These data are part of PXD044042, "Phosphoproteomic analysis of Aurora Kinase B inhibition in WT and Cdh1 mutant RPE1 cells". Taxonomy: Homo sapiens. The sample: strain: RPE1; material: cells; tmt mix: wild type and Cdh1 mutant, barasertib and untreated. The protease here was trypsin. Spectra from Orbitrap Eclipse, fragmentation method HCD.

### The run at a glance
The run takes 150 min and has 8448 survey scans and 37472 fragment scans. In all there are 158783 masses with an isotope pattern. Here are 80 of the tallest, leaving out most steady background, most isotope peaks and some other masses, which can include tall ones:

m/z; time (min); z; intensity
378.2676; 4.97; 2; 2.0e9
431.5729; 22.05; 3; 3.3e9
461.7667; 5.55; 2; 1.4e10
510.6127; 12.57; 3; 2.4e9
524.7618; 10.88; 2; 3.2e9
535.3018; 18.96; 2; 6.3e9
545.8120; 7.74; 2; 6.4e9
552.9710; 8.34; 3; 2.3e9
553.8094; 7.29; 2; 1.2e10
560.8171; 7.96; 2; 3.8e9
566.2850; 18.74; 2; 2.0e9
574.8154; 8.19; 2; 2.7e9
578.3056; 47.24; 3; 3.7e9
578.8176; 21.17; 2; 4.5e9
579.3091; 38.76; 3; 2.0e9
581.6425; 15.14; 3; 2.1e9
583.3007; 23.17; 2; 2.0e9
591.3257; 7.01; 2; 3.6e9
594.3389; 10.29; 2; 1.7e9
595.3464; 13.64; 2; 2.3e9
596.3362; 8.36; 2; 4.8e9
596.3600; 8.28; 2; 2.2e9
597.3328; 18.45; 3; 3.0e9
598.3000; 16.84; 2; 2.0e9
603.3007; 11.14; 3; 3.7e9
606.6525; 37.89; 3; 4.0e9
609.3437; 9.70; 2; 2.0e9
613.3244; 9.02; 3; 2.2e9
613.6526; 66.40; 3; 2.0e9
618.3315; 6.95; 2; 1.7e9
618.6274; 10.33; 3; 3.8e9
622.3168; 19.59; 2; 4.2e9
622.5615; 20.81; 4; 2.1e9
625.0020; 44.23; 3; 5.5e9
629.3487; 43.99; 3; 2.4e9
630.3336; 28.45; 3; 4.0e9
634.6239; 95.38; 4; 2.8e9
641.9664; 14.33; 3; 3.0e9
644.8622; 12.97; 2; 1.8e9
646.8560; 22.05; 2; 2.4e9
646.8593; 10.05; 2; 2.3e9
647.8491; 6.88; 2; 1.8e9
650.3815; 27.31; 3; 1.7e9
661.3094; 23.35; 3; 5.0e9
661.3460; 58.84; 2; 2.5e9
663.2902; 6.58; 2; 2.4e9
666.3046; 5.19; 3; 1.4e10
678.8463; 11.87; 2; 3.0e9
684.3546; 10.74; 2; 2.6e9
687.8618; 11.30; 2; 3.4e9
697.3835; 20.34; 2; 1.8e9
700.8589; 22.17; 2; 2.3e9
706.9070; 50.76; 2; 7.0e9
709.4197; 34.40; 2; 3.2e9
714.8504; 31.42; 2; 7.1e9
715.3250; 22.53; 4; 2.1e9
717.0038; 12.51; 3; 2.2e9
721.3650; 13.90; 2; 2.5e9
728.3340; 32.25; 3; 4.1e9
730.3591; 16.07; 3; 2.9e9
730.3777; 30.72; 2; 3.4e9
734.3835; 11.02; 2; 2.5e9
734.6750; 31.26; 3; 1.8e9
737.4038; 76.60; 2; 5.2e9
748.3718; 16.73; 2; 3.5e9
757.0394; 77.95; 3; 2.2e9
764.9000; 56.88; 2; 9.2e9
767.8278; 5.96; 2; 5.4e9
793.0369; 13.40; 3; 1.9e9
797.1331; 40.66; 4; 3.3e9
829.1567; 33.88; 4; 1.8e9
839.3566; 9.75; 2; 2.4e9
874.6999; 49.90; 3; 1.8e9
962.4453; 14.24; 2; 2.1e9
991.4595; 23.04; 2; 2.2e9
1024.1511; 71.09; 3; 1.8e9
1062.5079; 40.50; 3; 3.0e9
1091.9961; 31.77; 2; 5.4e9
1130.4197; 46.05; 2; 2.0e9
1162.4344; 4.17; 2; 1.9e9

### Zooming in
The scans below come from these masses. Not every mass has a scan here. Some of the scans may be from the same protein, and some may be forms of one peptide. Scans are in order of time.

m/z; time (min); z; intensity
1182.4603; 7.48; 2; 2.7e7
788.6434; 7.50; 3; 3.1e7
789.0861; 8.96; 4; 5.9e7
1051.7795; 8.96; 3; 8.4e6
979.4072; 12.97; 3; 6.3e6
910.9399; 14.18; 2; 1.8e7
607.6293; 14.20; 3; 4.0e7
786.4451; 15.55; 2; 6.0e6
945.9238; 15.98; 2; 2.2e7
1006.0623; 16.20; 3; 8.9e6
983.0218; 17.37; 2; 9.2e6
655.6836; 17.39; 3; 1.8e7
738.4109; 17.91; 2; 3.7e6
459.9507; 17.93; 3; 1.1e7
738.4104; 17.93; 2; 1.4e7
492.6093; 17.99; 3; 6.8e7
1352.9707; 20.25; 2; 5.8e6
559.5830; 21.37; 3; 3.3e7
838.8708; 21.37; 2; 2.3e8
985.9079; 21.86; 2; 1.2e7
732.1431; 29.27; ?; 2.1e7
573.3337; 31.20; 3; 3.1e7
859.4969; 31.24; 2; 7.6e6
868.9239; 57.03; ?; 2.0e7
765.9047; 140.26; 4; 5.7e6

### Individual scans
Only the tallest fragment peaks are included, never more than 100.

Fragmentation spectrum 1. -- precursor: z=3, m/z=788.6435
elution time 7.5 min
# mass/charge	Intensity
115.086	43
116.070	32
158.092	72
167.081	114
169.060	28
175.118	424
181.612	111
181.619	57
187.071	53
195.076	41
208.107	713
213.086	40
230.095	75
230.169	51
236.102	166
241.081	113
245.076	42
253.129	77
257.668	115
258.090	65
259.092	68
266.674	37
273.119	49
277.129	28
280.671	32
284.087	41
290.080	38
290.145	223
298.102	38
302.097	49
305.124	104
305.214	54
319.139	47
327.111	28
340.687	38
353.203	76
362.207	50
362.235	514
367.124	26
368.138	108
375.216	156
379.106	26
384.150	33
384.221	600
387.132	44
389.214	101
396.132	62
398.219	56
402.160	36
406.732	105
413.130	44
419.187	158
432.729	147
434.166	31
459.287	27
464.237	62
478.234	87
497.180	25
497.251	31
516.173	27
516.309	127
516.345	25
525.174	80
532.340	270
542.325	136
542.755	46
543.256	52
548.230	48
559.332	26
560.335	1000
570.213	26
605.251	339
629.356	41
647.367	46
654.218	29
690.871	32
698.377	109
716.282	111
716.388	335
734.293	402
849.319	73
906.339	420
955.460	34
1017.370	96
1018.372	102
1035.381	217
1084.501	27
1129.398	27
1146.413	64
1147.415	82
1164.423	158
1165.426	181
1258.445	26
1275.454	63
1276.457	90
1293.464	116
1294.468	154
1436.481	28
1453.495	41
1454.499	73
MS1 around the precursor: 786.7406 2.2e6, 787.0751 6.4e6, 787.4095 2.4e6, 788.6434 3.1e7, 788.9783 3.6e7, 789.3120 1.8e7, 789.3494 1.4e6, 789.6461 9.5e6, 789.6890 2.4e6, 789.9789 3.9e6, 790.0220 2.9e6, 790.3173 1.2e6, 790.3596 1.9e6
Putative peptide: (tmtpro)-GPTSS(ph)PC(cam)EEEGDEGEEDR (98%)
From: Zinc finger CCCH domain-containing protein 18 (ZC3H18, Q86VM9)
Fragment annotation: {"175.118": "y1", "290.145": "y2", "419.187": "y3", "548.230": "y4", "605.251": "y5", "734.293": "y6", "849.319": "y7", "906.339": "y8", "1035.381": "y9", "1164.423": "y10", "1293.464": "y11", "1453.495": "y12", "362.235": "b1", "459.287": "b2", "560.335": "b3", "647.367": "b4", "158.092": "y1-NH3", "273.119": "y2-NH3", "402.160": "y3-NH3", "716.282": "y6-H2O", "1017.370": "y9-H2O", "1146.413": "y10-H2O", "1275.454": "y11-H2O", "1436.481": "y12-NH3", "542.325": "b3-H2O", "629.356": "b4-H2O", "716.388": "b5-H3PO4", "532.340": "a3", "169.060": "int EG-H2O", "187.071": "int EG", "230.095": "int PC(cam)-CO", "241.081": "int EE-H2O", "245.076": "int DE", "258.090": "int PC(cam)", "259.092": "int EE", "284.087": "int EGD-H2O", "290.080": "int C(cam)E", "302.097": "int EGD", "387.132": "int PC(cam)E", "516.173": "int PC(cam)EE", "305.214": "tag ion", "1018.372": "y9-H2O isotope", "1147.415": "y10-H2O isotope", "1165.426": "y10 isotope", "1276.457": "y11-H2O isotope", "1294.468": "y11 isotope"}

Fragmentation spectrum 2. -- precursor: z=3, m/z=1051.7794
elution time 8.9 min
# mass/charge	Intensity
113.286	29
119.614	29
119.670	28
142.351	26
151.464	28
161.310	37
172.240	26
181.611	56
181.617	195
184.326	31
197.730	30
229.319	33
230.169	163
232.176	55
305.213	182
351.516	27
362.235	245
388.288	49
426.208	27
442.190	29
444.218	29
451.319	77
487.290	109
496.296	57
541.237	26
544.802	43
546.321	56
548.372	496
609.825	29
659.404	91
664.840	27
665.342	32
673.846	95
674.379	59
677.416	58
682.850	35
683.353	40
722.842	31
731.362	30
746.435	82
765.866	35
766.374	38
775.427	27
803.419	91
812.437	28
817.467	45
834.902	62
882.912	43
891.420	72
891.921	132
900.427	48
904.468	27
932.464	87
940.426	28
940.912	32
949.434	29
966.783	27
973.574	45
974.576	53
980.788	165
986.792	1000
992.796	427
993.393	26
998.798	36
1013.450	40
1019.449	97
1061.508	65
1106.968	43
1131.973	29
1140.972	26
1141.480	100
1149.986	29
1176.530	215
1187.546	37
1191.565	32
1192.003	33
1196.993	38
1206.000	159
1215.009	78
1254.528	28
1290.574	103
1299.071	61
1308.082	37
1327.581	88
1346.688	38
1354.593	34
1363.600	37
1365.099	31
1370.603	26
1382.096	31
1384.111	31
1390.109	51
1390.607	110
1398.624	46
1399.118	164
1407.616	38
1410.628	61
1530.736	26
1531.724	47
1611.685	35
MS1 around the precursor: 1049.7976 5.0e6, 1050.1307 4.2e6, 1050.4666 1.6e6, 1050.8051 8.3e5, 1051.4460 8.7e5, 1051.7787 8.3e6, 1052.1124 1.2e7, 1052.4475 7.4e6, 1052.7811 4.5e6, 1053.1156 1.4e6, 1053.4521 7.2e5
Putative peptide: (tmtpro)-GPSQEEEDNHS(ph)DEEDRAS(ph)EPK(tmtpro) (99%)
From: Zinc finger CCCH domain-containing protein 18 (ZC3H18, Q86VM9)
Fragment annotation: {"451.319": "y1", "548.372": "y2", "677.416": "y3", "722.842": "y9++", "362.235": "b1", "546.321": "b3", "674.379": "b4", "803.419": "b5", "932.464": "b6", "1061.508": "b7", "1176.530": "b8", "1290.574": "b9", "659.404": "y3-H2O", "746.435": "y4-H3PO4", "817.467": "y5-H3PO4", "973.574": "y6-H3PO4", "487.290": "y6-H3PO4++", "544.802": "y7-H3PO4++", "1346.688": "y9-H3PO4", "673.846": "y9-H3PO4++", "731.362": "y10-H3PO4++", "1611.685": "b12-H3PO4", "775.427": "a5", "904.468": "a6", "442.190": "int PSQE", "305.213": "tag ion", "974.576": "y6-H3PO4 isotope"}

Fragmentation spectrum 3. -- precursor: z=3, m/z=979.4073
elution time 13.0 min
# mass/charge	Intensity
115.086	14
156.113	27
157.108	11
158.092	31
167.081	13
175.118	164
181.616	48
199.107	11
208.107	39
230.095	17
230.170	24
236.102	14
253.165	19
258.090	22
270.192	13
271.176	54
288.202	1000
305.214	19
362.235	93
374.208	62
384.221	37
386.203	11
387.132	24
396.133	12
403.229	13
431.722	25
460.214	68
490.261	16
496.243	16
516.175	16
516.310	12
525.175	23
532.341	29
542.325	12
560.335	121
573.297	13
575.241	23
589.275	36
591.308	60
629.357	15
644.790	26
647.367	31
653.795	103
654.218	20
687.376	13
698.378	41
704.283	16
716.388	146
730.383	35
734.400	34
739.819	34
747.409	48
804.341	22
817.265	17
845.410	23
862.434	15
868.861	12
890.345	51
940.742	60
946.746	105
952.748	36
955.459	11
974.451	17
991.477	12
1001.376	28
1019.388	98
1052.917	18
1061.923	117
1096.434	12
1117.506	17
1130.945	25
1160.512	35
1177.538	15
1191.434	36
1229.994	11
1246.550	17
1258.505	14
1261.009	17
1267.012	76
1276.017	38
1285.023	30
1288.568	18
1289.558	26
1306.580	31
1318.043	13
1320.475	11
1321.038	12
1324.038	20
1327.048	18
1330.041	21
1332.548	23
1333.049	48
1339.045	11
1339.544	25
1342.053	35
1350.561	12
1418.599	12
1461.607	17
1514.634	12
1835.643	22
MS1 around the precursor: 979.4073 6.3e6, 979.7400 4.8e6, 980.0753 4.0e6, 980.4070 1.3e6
Relative to scan 1, this peptide measures about 572.29 Da heavier. Shared peaks include that scan's b1, b3, b4 and y1. Moved by the same mass: scan 1's y2 to 862.434 (y7 here), y3 to 991.477 (y8 here), y5 to 1177.538 (y10 here), y6 to 1306.580 (y11 here).
Putative peptide: (tmtpro)-GPTSS(ph)PC(cam)EEEGDEGEEDRTSDLR (99%)
From: Zinc finger CCCH domain-containing protein 18 (ZC3H18, Q86VM9)
Fragment annotation: {"175.118": "y1", "288.202": "y2", "403.229": "y3", "490.261": "y4", "591.308": "y5", "747.409": "y6", "374.208": "y6++", "862.434": "y7", "431.722": "y7++", "991.477": "y8", "496.243": "y8++", "1177.538": "y10", "589.275": "y10++", "1306.580": "y11", "653.795": "y11++", "739.819": "y13++", "804.341": "y14++", "868.861": "y15++", "1061.923": "y18++", "362.235": "b1", "560.335": "b3", "647.367": "b4", "157.108": "y1-H2O", "158.092": "y1-NH3", "270.192": "y2-H2O", "271.176": "y2-NH3", "386.203": "y3-NH3", "573.297": "y5-H2O", "730.383": "y6-NH3", "845.410": "y7-NH3", "974.451": "y8-NH3", "1160.512": "y10-NH3", "1288.568": "y11-H2O", "1289.558": "y11-NH3", "644.790": "y11-H2O++", "1461.607": "y13-NH3", "1052.917": "y18-H2O++", "1096.434": "y19-H3PO4++", "542.325": "b3-H2O", "629.357": "b4-H2O", "716.388": "b5-H3PO4", "1276.017": "b21-H3PO4++", "1332.548": "b22-H3PO4++", "532.341": "a3", "946.746": "parent-H3PO4+++", "199.107": "int PT", "230.095": "int PC(cam)-CO", "258.090": "int PC(cam)", "387.132": "int PC(cam)E", "460.214": "int DRTS", "516.175": "int PC(cam)EE", "305.214": "tag ion", "1333.049": "b22-H3PO4++ isotope"}

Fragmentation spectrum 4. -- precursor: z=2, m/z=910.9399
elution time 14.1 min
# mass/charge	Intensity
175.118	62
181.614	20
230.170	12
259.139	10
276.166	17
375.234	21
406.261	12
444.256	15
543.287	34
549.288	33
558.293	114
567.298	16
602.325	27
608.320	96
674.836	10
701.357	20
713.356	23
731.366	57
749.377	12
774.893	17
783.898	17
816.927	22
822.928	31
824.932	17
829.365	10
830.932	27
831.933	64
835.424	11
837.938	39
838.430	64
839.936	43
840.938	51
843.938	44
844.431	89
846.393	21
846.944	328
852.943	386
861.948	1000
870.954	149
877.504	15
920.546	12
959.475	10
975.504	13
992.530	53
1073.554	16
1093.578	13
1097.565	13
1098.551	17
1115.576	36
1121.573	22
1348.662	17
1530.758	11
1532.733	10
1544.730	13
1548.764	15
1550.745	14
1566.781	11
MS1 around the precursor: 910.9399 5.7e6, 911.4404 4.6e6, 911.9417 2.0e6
Putative peptide: (tmtpro)-TSDLRDEASS(ph)VTR (85%); (tmtpro)-TSDLRDEAS(ph)SVTR (15%)
The peaks do not settle the modification site.
From: Zinc finger CCCH domain-containing protein 18 (ZC3H18, Q86VM9)
Fragment annotation (top candidate): {"175.118": "y1", "276.166": "y2", "375.234": "y3", "406.261": "b1", "608.320": "b3", "877.504": "b5", "992.530": "b6", "1121.573": "b7", "259.139": "y2-NH3", "444.256": "y4-H3PO4", "602.325": "y6-H3PO4", "731.366": "y7-H3PO4", "846.393": "y8-H3PO4", "1115.576": "y10-H3PO4", "558.293": "y10-H3PO4++", "975.504": "b6-NH3", "1348.662": "b10-H3PO4", "674.836": "b10-H3PO4++", "774.893": "b12-H3PO4++", "1093.578": "a7", "861.948": "parent-H3PO4++"}

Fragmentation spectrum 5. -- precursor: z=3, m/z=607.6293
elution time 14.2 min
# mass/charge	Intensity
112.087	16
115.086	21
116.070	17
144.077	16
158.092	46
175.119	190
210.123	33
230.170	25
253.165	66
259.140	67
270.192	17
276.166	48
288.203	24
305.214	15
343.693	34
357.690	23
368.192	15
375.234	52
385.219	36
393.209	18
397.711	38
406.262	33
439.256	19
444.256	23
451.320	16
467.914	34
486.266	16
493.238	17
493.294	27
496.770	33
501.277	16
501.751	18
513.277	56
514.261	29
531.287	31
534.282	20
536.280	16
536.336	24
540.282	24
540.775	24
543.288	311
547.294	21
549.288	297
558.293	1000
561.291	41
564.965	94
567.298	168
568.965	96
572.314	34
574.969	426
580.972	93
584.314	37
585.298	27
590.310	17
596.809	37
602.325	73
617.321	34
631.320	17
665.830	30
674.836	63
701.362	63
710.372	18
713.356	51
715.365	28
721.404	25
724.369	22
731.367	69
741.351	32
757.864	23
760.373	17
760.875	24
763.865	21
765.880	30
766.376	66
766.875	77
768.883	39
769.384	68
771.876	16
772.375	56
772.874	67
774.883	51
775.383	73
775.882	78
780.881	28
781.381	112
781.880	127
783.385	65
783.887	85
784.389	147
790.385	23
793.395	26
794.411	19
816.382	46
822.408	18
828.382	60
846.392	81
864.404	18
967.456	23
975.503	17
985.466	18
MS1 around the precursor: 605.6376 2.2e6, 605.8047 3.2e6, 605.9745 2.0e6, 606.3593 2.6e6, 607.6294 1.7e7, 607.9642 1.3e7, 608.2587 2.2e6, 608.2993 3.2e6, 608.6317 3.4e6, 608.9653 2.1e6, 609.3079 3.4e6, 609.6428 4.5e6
Same neutral mass as scan 4, at another charge and at about the same time. A modification may sit on another residue here, which would move the fragments between the two sites. Shared peaks include scan 4's b1, y1, y2 and y3.
Putative peptide: (tmtpro)-TSDLRDEAS(ph)SVTR (55%); (tmtpro)-TSDLRDEASS(ph)VTR (40%)
The peaks do not settle the modification site.
From: Zinc finger CCCH domain-containing protein 18 (ZC3H18, Q86VM9)
Fragment annotation (top candidate): {"175.119": "y1", "276.166": "y2", "375.234": "y3", "406.262": "b1", "493.294": "b2", "721.404": "b4", "439.256": "b5++", "496.770": "b6++", "561.291": "b7++", "596.809": "b8++", "158.092": "y1-NH3", "259.140": "y2-NH3", "444.256": "y4-H2O", "531.287": "y5-H3PO4", "602.325": "y6-H3PO4", "731.367": "y7-H3PO4", "846.392": "y8-H3PO4", "501.751": "y9-H3PO4++", "558.293": "y10-H3PO4++", "590.310": "b3-H2O", "975.503": "b6-NH3", "631.320": "b9-H3PO4++", "674.836": "b10-H3PO4++", "724.369": "b11-H3PO4++", "574.969": "parent-H3PO4+++", "270.192": "int LR", "385.219": "int DLR", "514.261": "int LRDE", "112.087": "imm(R-NH3)", "305.214": "tag ion"}

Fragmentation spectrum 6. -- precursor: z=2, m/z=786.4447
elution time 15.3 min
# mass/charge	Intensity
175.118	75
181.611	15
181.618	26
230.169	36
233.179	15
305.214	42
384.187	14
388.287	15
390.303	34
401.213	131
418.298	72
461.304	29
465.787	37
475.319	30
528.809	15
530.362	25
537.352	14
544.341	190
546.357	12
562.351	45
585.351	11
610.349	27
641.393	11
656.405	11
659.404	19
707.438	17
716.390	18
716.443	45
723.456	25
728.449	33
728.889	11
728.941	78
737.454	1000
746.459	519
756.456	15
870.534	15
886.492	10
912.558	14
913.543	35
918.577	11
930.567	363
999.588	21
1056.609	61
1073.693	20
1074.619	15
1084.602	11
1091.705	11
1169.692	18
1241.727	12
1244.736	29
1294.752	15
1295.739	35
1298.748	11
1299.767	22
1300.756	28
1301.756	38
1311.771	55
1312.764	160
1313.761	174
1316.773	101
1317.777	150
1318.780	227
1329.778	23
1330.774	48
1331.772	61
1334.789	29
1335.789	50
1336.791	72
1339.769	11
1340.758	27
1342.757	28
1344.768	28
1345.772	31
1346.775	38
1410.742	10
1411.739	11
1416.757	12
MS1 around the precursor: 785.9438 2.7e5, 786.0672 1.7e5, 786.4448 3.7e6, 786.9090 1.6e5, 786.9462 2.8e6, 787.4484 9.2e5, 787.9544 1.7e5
Putative peptide: (tmtpro)-LGS(ph)PK(tmtpro)PER (99%)
From: Zinc finger CCCH domain-containing protein 18 (ZC3H18, Q86VM9)
Fragment annotation: {"175.118": "y1", "401.213": "y3", "930.567": "y5", "465.787": "y5++", "418.298": "b1", "475.319": "b2", "384.187": "y3-NH3", "912.558": "y5-H2O", "913.543": "y5-NH3", "999.588": "y6-H3PO4", "1056.609": "y7-H3PO4", "528.809": "y7-H3PO4++", "544.341": "b3-H3PO4", "641.393": "b4-H3PO4", "1073.693": "b5-H3PO4", "537.352": "b5-H3PO4++", "390.303": "a1", "737.454": "parent-H3PO4++", "530.362": "int PK(tmtpro)", "659.404": "int K(tmtpro)PE", "756.456": "int PK(tmtpro)PE", "305.214": "tag ion"}

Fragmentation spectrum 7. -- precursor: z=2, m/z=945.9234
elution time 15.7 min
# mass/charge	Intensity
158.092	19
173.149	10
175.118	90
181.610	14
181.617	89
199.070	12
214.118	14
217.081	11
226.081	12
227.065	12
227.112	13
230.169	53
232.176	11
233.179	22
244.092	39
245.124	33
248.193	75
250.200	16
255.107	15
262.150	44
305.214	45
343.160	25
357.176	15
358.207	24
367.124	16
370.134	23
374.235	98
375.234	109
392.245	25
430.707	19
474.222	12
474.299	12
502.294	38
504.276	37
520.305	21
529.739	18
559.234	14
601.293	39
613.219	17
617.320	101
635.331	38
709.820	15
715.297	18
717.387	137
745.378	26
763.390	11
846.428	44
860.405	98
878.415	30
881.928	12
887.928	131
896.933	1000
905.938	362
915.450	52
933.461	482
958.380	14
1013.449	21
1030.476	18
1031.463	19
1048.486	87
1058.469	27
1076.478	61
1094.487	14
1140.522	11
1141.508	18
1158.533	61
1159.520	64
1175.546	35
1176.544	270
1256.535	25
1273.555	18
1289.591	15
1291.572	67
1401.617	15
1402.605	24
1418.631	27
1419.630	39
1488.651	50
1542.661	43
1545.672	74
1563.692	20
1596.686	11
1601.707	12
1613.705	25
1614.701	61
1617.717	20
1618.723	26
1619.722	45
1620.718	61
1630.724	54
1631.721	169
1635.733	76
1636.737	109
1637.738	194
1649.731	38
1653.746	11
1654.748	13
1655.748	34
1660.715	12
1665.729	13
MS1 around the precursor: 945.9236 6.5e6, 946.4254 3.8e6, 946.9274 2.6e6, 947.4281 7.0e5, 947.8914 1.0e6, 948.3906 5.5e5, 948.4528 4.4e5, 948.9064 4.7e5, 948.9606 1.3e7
Putative peptide: (tmtpro)-S(ph)QDQDSEVNELSR (99%)
From: Zinc finger CCCH domain-containing protein 18 (ZC3H18, Q86VM9)
Fragment annotation: {"175.118": "y1", "262.150": "y2", "375.234": "y3", "504.276": "y4", "717.387": "y6", "846.428": "y7", "933.461": "y8", "1048.486": "y9", "1176.544": "y10", "1291.572": "y11", "1419.630": "y12", "715.297": "b3", "958.380": "b5", "158.092": "y1-NH3", "245.124": "y2-NH3", "358.207": "y3-NH3", "601.293": "y5-NH3", "915.450": "y8-H2O", "1030.476": "y9-H2O", "1031.463": "y9-NH3", "1158.533": "y10-H2O", "1159.520": "y10-NH3", "1273.555": "y11-H2O", "1401.617": "y12-H2O", "1402.605": "y12-NH3", "502.294": "b2-H3PO4", "617.320": "b3-H3PO4", "745.378": "b4-H3PO4", "860.405": "b5-H3PO4", "1076.478": "b7-H3PO4", "1175.546": "b8-H3PO4", "1289.591": "b9-H3PO4", "1418.631": "b10-H3PO4", "896.933": "parent-H3PO4++", "199.070": "int SE-H2O", "214.118": "int VN", "217.081": "int SE", "244.092": "int QD", "343.160": "int EVN", "357.176": "int NEL", "305.214": "tag ion"}

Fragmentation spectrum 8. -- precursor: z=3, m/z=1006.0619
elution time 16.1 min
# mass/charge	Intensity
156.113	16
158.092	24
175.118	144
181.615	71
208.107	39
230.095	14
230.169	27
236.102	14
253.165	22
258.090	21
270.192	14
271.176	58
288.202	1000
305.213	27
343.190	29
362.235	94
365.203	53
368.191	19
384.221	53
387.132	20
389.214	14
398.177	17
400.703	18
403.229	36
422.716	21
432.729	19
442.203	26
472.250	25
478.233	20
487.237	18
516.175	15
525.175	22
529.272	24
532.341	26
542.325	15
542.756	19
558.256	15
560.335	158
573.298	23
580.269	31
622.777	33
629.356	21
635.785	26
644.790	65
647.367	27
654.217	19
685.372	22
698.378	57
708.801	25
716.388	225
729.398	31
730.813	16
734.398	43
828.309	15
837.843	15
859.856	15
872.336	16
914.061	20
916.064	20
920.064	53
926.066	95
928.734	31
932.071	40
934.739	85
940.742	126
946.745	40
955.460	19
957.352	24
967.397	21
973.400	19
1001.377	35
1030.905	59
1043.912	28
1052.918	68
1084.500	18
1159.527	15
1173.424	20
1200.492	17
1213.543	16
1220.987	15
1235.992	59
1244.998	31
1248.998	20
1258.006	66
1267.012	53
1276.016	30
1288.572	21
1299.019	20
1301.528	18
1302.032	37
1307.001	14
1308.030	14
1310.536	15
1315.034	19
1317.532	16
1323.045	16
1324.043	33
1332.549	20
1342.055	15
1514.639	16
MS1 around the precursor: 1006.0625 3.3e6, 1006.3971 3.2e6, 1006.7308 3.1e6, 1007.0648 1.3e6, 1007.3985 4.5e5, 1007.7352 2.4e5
Relative to scan 3, this peptide measures about 79.96 Da heavier. Shared peaks include that scan's b1, b3, b4, y1, y2 and y3.
Putative peptide: (tmtpro)-GPTSS(ph)PC(cam)EEEGDEGEEDRTS(ph)DLR (70%); (tmtpro)-GPTSS(ph)PC(cam)EEEGDEGEEDRT(ph)SDLR (25%)
The peaks do not settle the modification site.
From: Zinc finger CCCH domain-containing protein 18 (ZC3H18, Q86VM9)
Fragment annotation (top candidate): {"175.118": "y1", "288.202": "y2", "403.229": "y3", "362.235": "b1", "560.335": "b3", "647.367": "b4", "1200.492": "b8", "158.092": "y1-NH3", "270.192": "y2-H2O", "271.176": "y2-NH3", "472.250": "y4-H3PO4", "573.298": "y5-H3PO4", "729.398": "y6-H3PO4", "365.203": "y6-H3PO4++", "422.716": "y7-H3PO4++", "487.237": "y8-H3PO4++", "1159.527": "y10-H3PO4", "580.269": "y10-H3PO4++", "1288.572": "y11-H3PO4", "644.790": "y11-H3PO4++", "730.813": "y13-H3PO4++", "859.856": "y15-H3PO4++", "1052.918": "y18-H3PO4++", "542.325": "b3-H2O", "629.356": "b4-H2O", "716.388": "b5-H3PO4", "532.341": "a3", "973.400": "parent-H3PO4+++", "230.095": "int PC(cam)-CO", "258.090": "int PC(cam)", "387.132": "int PC(cam)E", "516.175": "int PC(cam)EE", "305.213": "tag ion"}

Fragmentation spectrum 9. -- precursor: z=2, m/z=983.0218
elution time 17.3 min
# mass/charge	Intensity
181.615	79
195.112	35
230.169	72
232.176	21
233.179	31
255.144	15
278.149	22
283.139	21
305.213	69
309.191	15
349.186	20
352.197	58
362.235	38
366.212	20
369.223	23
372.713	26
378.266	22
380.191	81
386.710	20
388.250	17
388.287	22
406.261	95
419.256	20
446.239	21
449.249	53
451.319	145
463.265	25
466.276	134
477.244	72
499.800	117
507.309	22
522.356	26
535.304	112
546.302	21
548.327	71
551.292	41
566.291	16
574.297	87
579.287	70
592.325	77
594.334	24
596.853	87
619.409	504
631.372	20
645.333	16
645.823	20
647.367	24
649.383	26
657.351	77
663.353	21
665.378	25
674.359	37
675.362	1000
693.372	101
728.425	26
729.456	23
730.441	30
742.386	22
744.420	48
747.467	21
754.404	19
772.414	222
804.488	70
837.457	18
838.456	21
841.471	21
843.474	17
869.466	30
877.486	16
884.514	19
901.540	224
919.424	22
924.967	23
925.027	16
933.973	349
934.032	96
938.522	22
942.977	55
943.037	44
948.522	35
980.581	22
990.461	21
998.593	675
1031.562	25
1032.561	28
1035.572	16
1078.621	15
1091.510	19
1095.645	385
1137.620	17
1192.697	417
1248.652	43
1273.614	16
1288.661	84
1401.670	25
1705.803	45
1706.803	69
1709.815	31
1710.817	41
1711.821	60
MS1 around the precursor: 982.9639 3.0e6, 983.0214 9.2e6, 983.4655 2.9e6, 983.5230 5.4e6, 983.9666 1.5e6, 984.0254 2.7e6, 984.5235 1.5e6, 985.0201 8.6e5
Putative peptide: (tmtpro)-TEGT(ph)PPPPGQPAK(tmtpro) (99%)
From: Probable E3 ubiquitin-protein ligase HECTD4 (HECTD4, Q9Y4D8)
Fragment annotation: {"451.319": "y1", "522.356": "y2", "619.409": "y3", "747.467": "y4", "804.488": "y5", "901.540": "y6", "998.593": "y7", "499.800": "y7++", "1095.645": "y8", "548.327": "y8++", "1192.697": "y9", "596.853": "y9++", "406.261": "b1", "535.304": "b2", "592.325": "b3", "729.456": "y4-H2O", "730.441": "y4-NH3", "884.514": "y6-NH3", "1078.621": "y8-NH3", "675.362": "b4-H3PO4", "772.414": "b5-H3PO4", "869.466": "b6-H3PO4", "1248.652": "b10-H3PO4", "378.266": "a1", "507.309": "a2", "934.032": "parent-H3PO4++", "195.112": "int PP", "283.139": "int PGQ", "349.186": "int PPPG", "380.191": "int PPGQ", "446.239": "int PPPPG", "477.244": "int PPPGQ", "574.297": "int PPPPGQ", "305.213": "tag ion"}

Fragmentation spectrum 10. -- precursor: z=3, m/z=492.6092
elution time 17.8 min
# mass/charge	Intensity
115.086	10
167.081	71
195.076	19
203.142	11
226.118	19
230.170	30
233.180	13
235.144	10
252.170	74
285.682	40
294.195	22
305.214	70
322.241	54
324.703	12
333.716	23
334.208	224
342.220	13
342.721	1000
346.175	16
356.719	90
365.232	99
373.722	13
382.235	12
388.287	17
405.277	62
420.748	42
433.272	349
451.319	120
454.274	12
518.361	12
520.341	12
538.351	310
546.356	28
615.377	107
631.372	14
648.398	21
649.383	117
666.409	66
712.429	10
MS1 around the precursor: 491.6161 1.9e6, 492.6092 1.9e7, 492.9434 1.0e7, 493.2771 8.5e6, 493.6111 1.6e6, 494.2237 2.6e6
Putative peptide: (tmtpro)-QLS(ph)PQSK(tmtpro) (99%)
From: Zinc finger CCCH domain-containing protein 18 (ZC3H18, Q86VM9)
Fragment annotation: {"451.319": "y1", "538.351": "y2", "666.409": "y3", "382.235": "y4++", "433.272": "b1", "546.356": "b2", "520.341": "y2-H2O", "648.398": "y3-H2O", "649.383": "y3-NH3", "324.703": "y3-H2O++", "373.722": "y4-NH3++", "615.377": "b3-H3PO4", "712.429": "b4-H3PO4", "405.277": "a1", "518.361": "a2", "305.214": "tag ion"}

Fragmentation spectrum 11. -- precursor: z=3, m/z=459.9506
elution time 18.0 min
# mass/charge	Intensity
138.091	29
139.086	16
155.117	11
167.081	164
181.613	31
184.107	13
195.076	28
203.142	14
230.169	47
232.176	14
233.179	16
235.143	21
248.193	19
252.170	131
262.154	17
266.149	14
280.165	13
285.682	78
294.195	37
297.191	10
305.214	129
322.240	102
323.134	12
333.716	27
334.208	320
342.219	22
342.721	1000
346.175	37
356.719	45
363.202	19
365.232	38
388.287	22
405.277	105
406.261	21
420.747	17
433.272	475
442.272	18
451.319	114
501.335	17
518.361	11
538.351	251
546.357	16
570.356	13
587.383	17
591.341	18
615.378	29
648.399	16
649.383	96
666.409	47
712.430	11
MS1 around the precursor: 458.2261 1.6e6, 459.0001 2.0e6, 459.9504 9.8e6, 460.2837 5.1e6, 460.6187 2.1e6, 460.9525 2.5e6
Relative to scan 10, the neutral mass is about 97.98 Da lighter. Shared peaks include that scan's b1, b2, y1, y2 and y3.
Putative peptide: (tmtpro)-QLS(-h2o)PQSK(tmtpro) (90%)
From: Zinc finger CCCH domain-containing protein 18 (ZC3H18, Q86VM9)
Fragment annotation: {"451.319": "y1", "538.351": "y2", "666.409": "y3", "433.272": "b1", "546.357": "b2", "615.378": "b3", "712.430": "b4", "648.399": "y3-H2O", "649.383": "y3-NH3", "405.277": "a1", "518.361": "a2", "587.383": "a3", "262.154": "int LS(-h2o)P-H2O", "280.165": "int LS(-h2o)P", "305.214": "tag ion"}

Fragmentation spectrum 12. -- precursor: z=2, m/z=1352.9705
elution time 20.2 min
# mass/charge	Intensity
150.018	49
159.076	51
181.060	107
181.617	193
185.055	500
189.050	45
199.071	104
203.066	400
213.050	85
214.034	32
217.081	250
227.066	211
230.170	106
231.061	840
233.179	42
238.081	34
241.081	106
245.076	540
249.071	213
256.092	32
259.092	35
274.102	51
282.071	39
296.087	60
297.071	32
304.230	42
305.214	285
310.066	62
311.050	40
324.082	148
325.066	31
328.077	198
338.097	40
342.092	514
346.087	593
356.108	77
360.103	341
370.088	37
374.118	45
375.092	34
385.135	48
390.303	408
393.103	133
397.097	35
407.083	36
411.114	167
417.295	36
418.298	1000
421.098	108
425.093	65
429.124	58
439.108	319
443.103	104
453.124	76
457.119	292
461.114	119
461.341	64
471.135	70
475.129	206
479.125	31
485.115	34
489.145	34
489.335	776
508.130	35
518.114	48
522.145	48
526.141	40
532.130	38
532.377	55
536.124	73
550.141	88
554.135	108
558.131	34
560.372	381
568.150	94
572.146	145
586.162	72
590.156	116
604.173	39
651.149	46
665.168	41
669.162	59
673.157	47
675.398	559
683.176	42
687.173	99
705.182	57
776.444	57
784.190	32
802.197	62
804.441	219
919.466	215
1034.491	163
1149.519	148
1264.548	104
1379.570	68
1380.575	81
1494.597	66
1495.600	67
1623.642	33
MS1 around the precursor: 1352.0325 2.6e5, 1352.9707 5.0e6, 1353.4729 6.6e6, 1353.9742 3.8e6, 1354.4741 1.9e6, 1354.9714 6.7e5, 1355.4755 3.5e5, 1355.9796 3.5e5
Putative peptide: no confident match

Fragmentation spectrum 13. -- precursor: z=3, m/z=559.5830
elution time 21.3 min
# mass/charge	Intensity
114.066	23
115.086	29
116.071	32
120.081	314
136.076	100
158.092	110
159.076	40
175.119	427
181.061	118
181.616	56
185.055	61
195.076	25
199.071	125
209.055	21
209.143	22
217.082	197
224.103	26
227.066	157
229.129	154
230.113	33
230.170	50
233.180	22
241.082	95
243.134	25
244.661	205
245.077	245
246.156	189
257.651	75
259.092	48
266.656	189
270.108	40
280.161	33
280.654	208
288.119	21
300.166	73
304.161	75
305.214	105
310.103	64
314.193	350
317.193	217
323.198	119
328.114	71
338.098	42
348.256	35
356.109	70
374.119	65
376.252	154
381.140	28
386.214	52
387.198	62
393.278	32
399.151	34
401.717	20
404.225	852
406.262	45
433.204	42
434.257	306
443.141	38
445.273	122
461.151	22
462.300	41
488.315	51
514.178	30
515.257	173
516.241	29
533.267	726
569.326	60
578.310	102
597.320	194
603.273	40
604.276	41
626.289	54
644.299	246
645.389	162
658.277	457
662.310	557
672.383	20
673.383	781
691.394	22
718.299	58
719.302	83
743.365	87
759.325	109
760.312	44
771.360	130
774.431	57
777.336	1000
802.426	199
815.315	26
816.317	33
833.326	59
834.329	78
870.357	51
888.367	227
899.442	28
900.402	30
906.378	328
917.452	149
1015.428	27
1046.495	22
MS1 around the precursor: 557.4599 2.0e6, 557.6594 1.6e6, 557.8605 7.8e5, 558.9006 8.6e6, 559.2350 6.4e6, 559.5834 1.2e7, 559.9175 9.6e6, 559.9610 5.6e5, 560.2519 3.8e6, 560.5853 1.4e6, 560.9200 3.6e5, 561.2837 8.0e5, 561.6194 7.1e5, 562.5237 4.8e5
Putative peptide: (tmtpro)-AS(ph)DLEDEESAAR (99%)
From: Zinc finger CCCH domain-containing protein 18 (ZC3H18, Q86VM9)
Fragment annotation: {"175.119": "y1", "246.156": "y2", "317.193": "y3", "404.225": "y4", "533.267": "y5", "662.310": "y6", "777.336": "y7", "906.378": "y8", "376.252": "b1", "658.277": "b3", "771.360": "b4", "900.402": "b5", "1015.428": "b6", "158.092": "y1-NH3", "229.129": "y2-NH3", "300.166": "y3-NH3", "386.214": "y4-H2O", "387.198": "y4-NH3", "516.241": "y5-NH3", "644.299": "y6-H2O", "759.325": "y7-H2O", "760.312": "y7-NH3", "888.367": "y8-H2O", "445.273": "b2-H3PO4", "673.383": "b4-H3PO4", "802.426": "b5-H3PO4", "917.452": "b6-H3PO4", "1046.495": "b7-H3PO4", "348.256": "a1", "515.257": "a2", "743.365": "a4", "159.076": "int SA", "199.071": "int ES-H2O", "217.082": "int ES", "227.066": "int ED-H2O", "230.113": "int SAA", "241.082": "int EE-H2O", "243.134": "int LE", "245.077": "int ED", "259.092": "int EE", "270.108": "int ESA-H2O", "288.119": "int ESA", "356.109": "int EDE-H2O", "374.119": "int EDE", "461.151": "int DEES", "305.214": "tag ion"}

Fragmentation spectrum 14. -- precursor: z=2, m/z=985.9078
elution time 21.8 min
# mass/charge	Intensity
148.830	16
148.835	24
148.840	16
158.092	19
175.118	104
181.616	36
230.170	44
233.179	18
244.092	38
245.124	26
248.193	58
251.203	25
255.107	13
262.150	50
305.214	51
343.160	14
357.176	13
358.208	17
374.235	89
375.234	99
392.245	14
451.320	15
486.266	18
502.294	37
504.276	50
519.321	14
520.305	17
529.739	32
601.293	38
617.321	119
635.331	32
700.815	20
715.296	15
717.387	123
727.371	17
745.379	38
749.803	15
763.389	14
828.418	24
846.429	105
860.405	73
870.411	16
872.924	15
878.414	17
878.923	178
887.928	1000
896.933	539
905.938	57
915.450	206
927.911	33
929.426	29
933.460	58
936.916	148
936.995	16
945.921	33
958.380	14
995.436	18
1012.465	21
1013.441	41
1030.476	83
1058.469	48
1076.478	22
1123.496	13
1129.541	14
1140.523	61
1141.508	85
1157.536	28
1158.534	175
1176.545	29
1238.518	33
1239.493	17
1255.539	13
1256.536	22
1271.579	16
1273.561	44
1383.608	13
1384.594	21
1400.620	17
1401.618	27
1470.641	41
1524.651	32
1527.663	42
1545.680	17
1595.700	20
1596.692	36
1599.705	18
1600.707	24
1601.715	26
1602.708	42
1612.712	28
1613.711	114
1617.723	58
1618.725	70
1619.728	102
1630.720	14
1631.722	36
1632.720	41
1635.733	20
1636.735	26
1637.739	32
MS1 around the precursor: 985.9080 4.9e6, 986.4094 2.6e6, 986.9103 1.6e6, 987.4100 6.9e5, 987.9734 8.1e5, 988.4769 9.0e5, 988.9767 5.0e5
Against scan 7, the neutral mass is about 79.97 Da heavier. Shared peaks include that scan's b3, b5, y1, y2, y3, y4, y6 and y7.
Putative peptide: (tmtpro)-S(ph)QDQDS(ph)EVNELSR (99%)
From: Zinc finger CCCH domain-containing protein 18 (ZC3H18, Q86VM9)
Fragment annotation: {"175.118": "y1", "262.150": "y2", "375.234": "y3", "504.276": "y4", "717.387": "y6", "846.429": "y7", "715.296": "b3", "958.380": "b5", "158.092": "y1-NH3", "245.124": "y2-NH3", "358.208": "y3-NH3", "486.266": "y4-H2O", "601.293": "y5-NH3", "828.418": "y7-H2O", "915.450": "y8-H3PO4", "1030.476": "y9-H3PO4", "1158.534": "y10-H3PO4", "1239.493": "y10-NH3", "1273.561": "y11-H3PO4", "1401.618": "y12-H3PO4", "502.294": "b2-H3PO4", "617.321": "b3-H3PO4", "745.379": "b4-H3PO4", "860.405": "b5-H3PO4", "936.916": "parent-H3PO4++", "343.160": "int EVN", "357.176": "int NEL", "305.214": "tag ion"}

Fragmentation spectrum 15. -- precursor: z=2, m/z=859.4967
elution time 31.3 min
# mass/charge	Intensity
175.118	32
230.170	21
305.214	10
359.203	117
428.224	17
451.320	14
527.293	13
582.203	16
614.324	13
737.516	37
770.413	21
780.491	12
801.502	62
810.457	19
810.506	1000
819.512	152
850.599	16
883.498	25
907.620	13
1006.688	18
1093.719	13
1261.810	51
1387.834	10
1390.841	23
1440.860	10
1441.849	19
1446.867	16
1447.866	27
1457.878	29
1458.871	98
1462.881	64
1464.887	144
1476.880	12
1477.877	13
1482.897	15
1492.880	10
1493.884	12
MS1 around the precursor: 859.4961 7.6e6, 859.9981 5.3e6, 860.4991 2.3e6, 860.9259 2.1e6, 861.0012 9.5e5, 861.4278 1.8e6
Putative peptide: (tmtpro)-K(tmtpro)LGVSVS(ph)PSR (99%)
From: Zinc finger CCCH domain-containing protein 18 (ZC3H18, Q86VM9)
Fragment annotation: {"175.118": "y1", "359.203": "y3", "737.516": "b1", "850.599": "b2", "907.620": "b3", "1006.688": "b4", "1093.719": "b5", "428.224": "y4-H3PO4", "527.293": "y5-H3PO4", "614.324": "y6-H3PO4", "770.413": "y8-H3PO4", "883.498": "y9-H3PO4", "1261.810": "b7-H3PO4", "810.506": "parent-H3PO4++", "305.214": "tag ion"}

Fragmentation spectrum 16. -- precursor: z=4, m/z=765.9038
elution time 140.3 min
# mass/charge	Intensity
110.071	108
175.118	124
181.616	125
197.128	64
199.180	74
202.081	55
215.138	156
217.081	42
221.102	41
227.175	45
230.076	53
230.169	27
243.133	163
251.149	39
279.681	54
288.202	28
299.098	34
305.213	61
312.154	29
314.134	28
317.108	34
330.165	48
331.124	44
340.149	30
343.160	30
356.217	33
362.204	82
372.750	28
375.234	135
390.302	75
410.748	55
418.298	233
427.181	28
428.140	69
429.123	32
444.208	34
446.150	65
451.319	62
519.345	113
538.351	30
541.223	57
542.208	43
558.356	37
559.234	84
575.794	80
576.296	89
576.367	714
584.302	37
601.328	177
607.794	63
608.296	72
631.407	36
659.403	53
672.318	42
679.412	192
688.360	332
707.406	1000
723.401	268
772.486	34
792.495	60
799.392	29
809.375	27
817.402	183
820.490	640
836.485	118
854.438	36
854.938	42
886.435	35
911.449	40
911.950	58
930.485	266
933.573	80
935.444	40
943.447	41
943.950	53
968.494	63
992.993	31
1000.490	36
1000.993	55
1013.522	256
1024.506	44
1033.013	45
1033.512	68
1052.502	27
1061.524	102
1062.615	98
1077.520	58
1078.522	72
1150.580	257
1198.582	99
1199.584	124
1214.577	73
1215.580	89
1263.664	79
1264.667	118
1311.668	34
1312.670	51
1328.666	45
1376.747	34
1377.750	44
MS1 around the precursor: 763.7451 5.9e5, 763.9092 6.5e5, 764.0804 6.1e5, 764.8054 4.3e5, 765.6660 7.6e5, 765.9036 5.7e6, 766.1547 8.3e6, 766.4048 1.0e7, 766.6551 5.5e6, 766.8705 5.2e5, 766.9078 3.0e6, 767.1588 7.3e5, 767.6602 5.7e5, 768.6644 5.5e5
Putative peptide: (tmtpro)-ITGMLLEIDNSELLHM(ox)LESPESLR (99%)
From: Polyadenylate-binding protein 1 (PABPC1, P11940) (or a close relative)
Fragment annotation: {"175.118": "y1", "288.202": "y2", "375.234": "y3", "601.328": "y5", "688.360": "y6", "817.402": "y7", "930.485": "y8", "1077.520": "y9", "1214.577": "y10", "607.794": "y10++", "943.447": "y16++", "418.298": "b1", "519.345": "b2", "576.367": "b3", "707.406": "b4", "820.490": "b5", "933.573": "b6", "1062.615": "b7", "584.302": "y5-NH3", "799.392": "y7-H2O", "1013.522": "y9-CH4SO", "1150.580": "y10-CH4SO", "575.794": "y10-CH4SO++", "1263.664": "y11-CH4SO", "1376.747": "y12-CH4SO", "911.449": "y16-CH4SO++", "558.356": "b3-H2O", "390.302": "a1", "679.412": "a4", "792.495": "a5", "199.180": "int LL-CO", "202.081": "int NS", "215.138": "int LE-CO", "217.081": "int SE", "227.175": "int LL", "230.076": "int DN", "243.133": "int LE", "251.149": "int LH", "299.098": "int DNS-H2O", "312.154": "int SEL-H2O", "314.134": "int ESP", "317.108": "int DNS", "330.165": "int SEL", "331.124": "int NSE", "343.160": "int IDN", "356.217": "int LLE", "444.208": "int NSEL", "446.150": "int DNSE", "110.071": "imm(H)", "305.213": "tag ion", "576.296": "y10-CH4SO++ isotope", "608.296": "y10++ isotope", "911.950": "y16-CH4SO++ isotope", "943.950": "y16++ isotope", "1078.522": "y9 isotope", "1215.580": "y10 isotope", "1264.667": "y11-CH4SO isotope", "1377.750": "y12-CH4SO isotope"}

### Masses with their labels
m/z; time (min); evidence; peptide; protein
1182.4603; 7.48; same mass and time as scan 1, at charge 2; (tmtpro)-GPTSS(ph)PC(cam)EEEGDEGEEDR; ZC3H18
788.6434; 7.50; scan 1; (tmtpro)-GPTSS(ph)PC(cam)EEEGDEGEEDR; ZC3H18
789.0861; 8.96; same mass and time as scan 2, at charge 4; (tmtpro)-GPSQEEEDNHS(ph)DEEDRAS(ph)EPK(tmtpro); ZC3H18
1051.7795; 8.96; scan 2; (tmtpro)-GPSQEEEDNHS(ph)DEEDRAS(ph)EPK(tmtpro); ZC3H18
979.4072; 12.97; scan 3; (tmtpro)-GPTSS(ph)PC(cam)EEEGDEGEEDRTSDLR; ZC3H18
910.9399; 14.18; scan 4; (tmtpro)-TSDLRDEASS(ph)VTR (site uncertain); ZC3H18
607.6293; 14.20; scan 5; (tmtpro)-TSDLRDEAS(ph)SVTR (site uncertain); ZC3H18
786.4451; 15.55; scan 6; (tmtpro)-LGS(ph)PK(tmtpro)PER; ZC3H18
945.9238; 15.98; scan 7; (tmtpro)-S(ph)QDQDSEVNELSR; ZC3H18
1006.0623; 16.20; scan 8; (tmtpro)-GPTSS(ph)PC(cam)EEEGDEGEEDRTS(ph)DLR (site uncertain); ZC3H18
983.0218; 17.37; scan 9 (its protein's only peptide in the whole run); (tmtpro)-TEGT(ph)PPPPGQPAK(tmtpro); HECTD4 (rests on one peptide)
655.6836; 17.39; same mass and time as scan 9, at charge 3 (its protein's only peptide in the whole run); (tmtpro)-TEGT(ph)PPPPGQPAK(tmtpro); HECTD4 (rests on one peptide)
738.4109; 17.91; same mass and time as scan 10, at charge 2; (tmtpro)-QLS(ph)PQSK(tmtpro); ZC3H18
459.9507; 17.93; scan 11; (tmtpro)-QLS(-h2o)PQSK(tmtpro); ZC3H18
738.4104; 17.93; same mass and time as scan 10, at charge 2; (tmtpro)-QLS(ph)PQSK(tmtpro); ZC3H18
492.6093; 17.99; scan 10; (tmtpro)-QLS(ph)PQSK(tmtpro); ZC3H18
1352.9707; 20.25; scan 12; unassigned; -
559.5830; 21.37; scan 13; (tmtpro)-AS(ph)DLEDEESAAR; ZC3H18
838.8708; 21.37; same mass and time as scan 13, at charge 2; (tmtpro)-AS(ph)DLEDEESAAR; ZC3H18
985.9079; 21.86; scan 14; (tmtpro)-S(ph)QDQDS(ph)EVNELSR; ZC3H18
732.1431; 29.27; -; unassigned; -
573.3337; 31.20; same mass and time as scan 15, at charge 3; (tmtpro)-K(tmtpro)LGVSVS(ph)PSR; ZC3H18
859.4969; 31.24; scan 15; (tmtpro)-K(tmtpro)LGVSVS(ph)PSR; ZC3H18
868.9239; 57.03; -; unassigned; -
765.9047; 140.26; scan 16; (tmtpro)-ITGMLLEIDNSELLHM(ox)LESPESLR; PABPC1 (or a close relative)

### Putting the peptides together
- Scans 1, 2, 3, 4, 5, 6, 7, 8, 10, 11, 13, 14 and 15: 9 peptides of Zinc finger CCCH domain-containing protein 18 (ZC3H18, Q86VM9). These scans cover residues 45-121, 528-537, 866-873 and 891-897 of its 953 residues.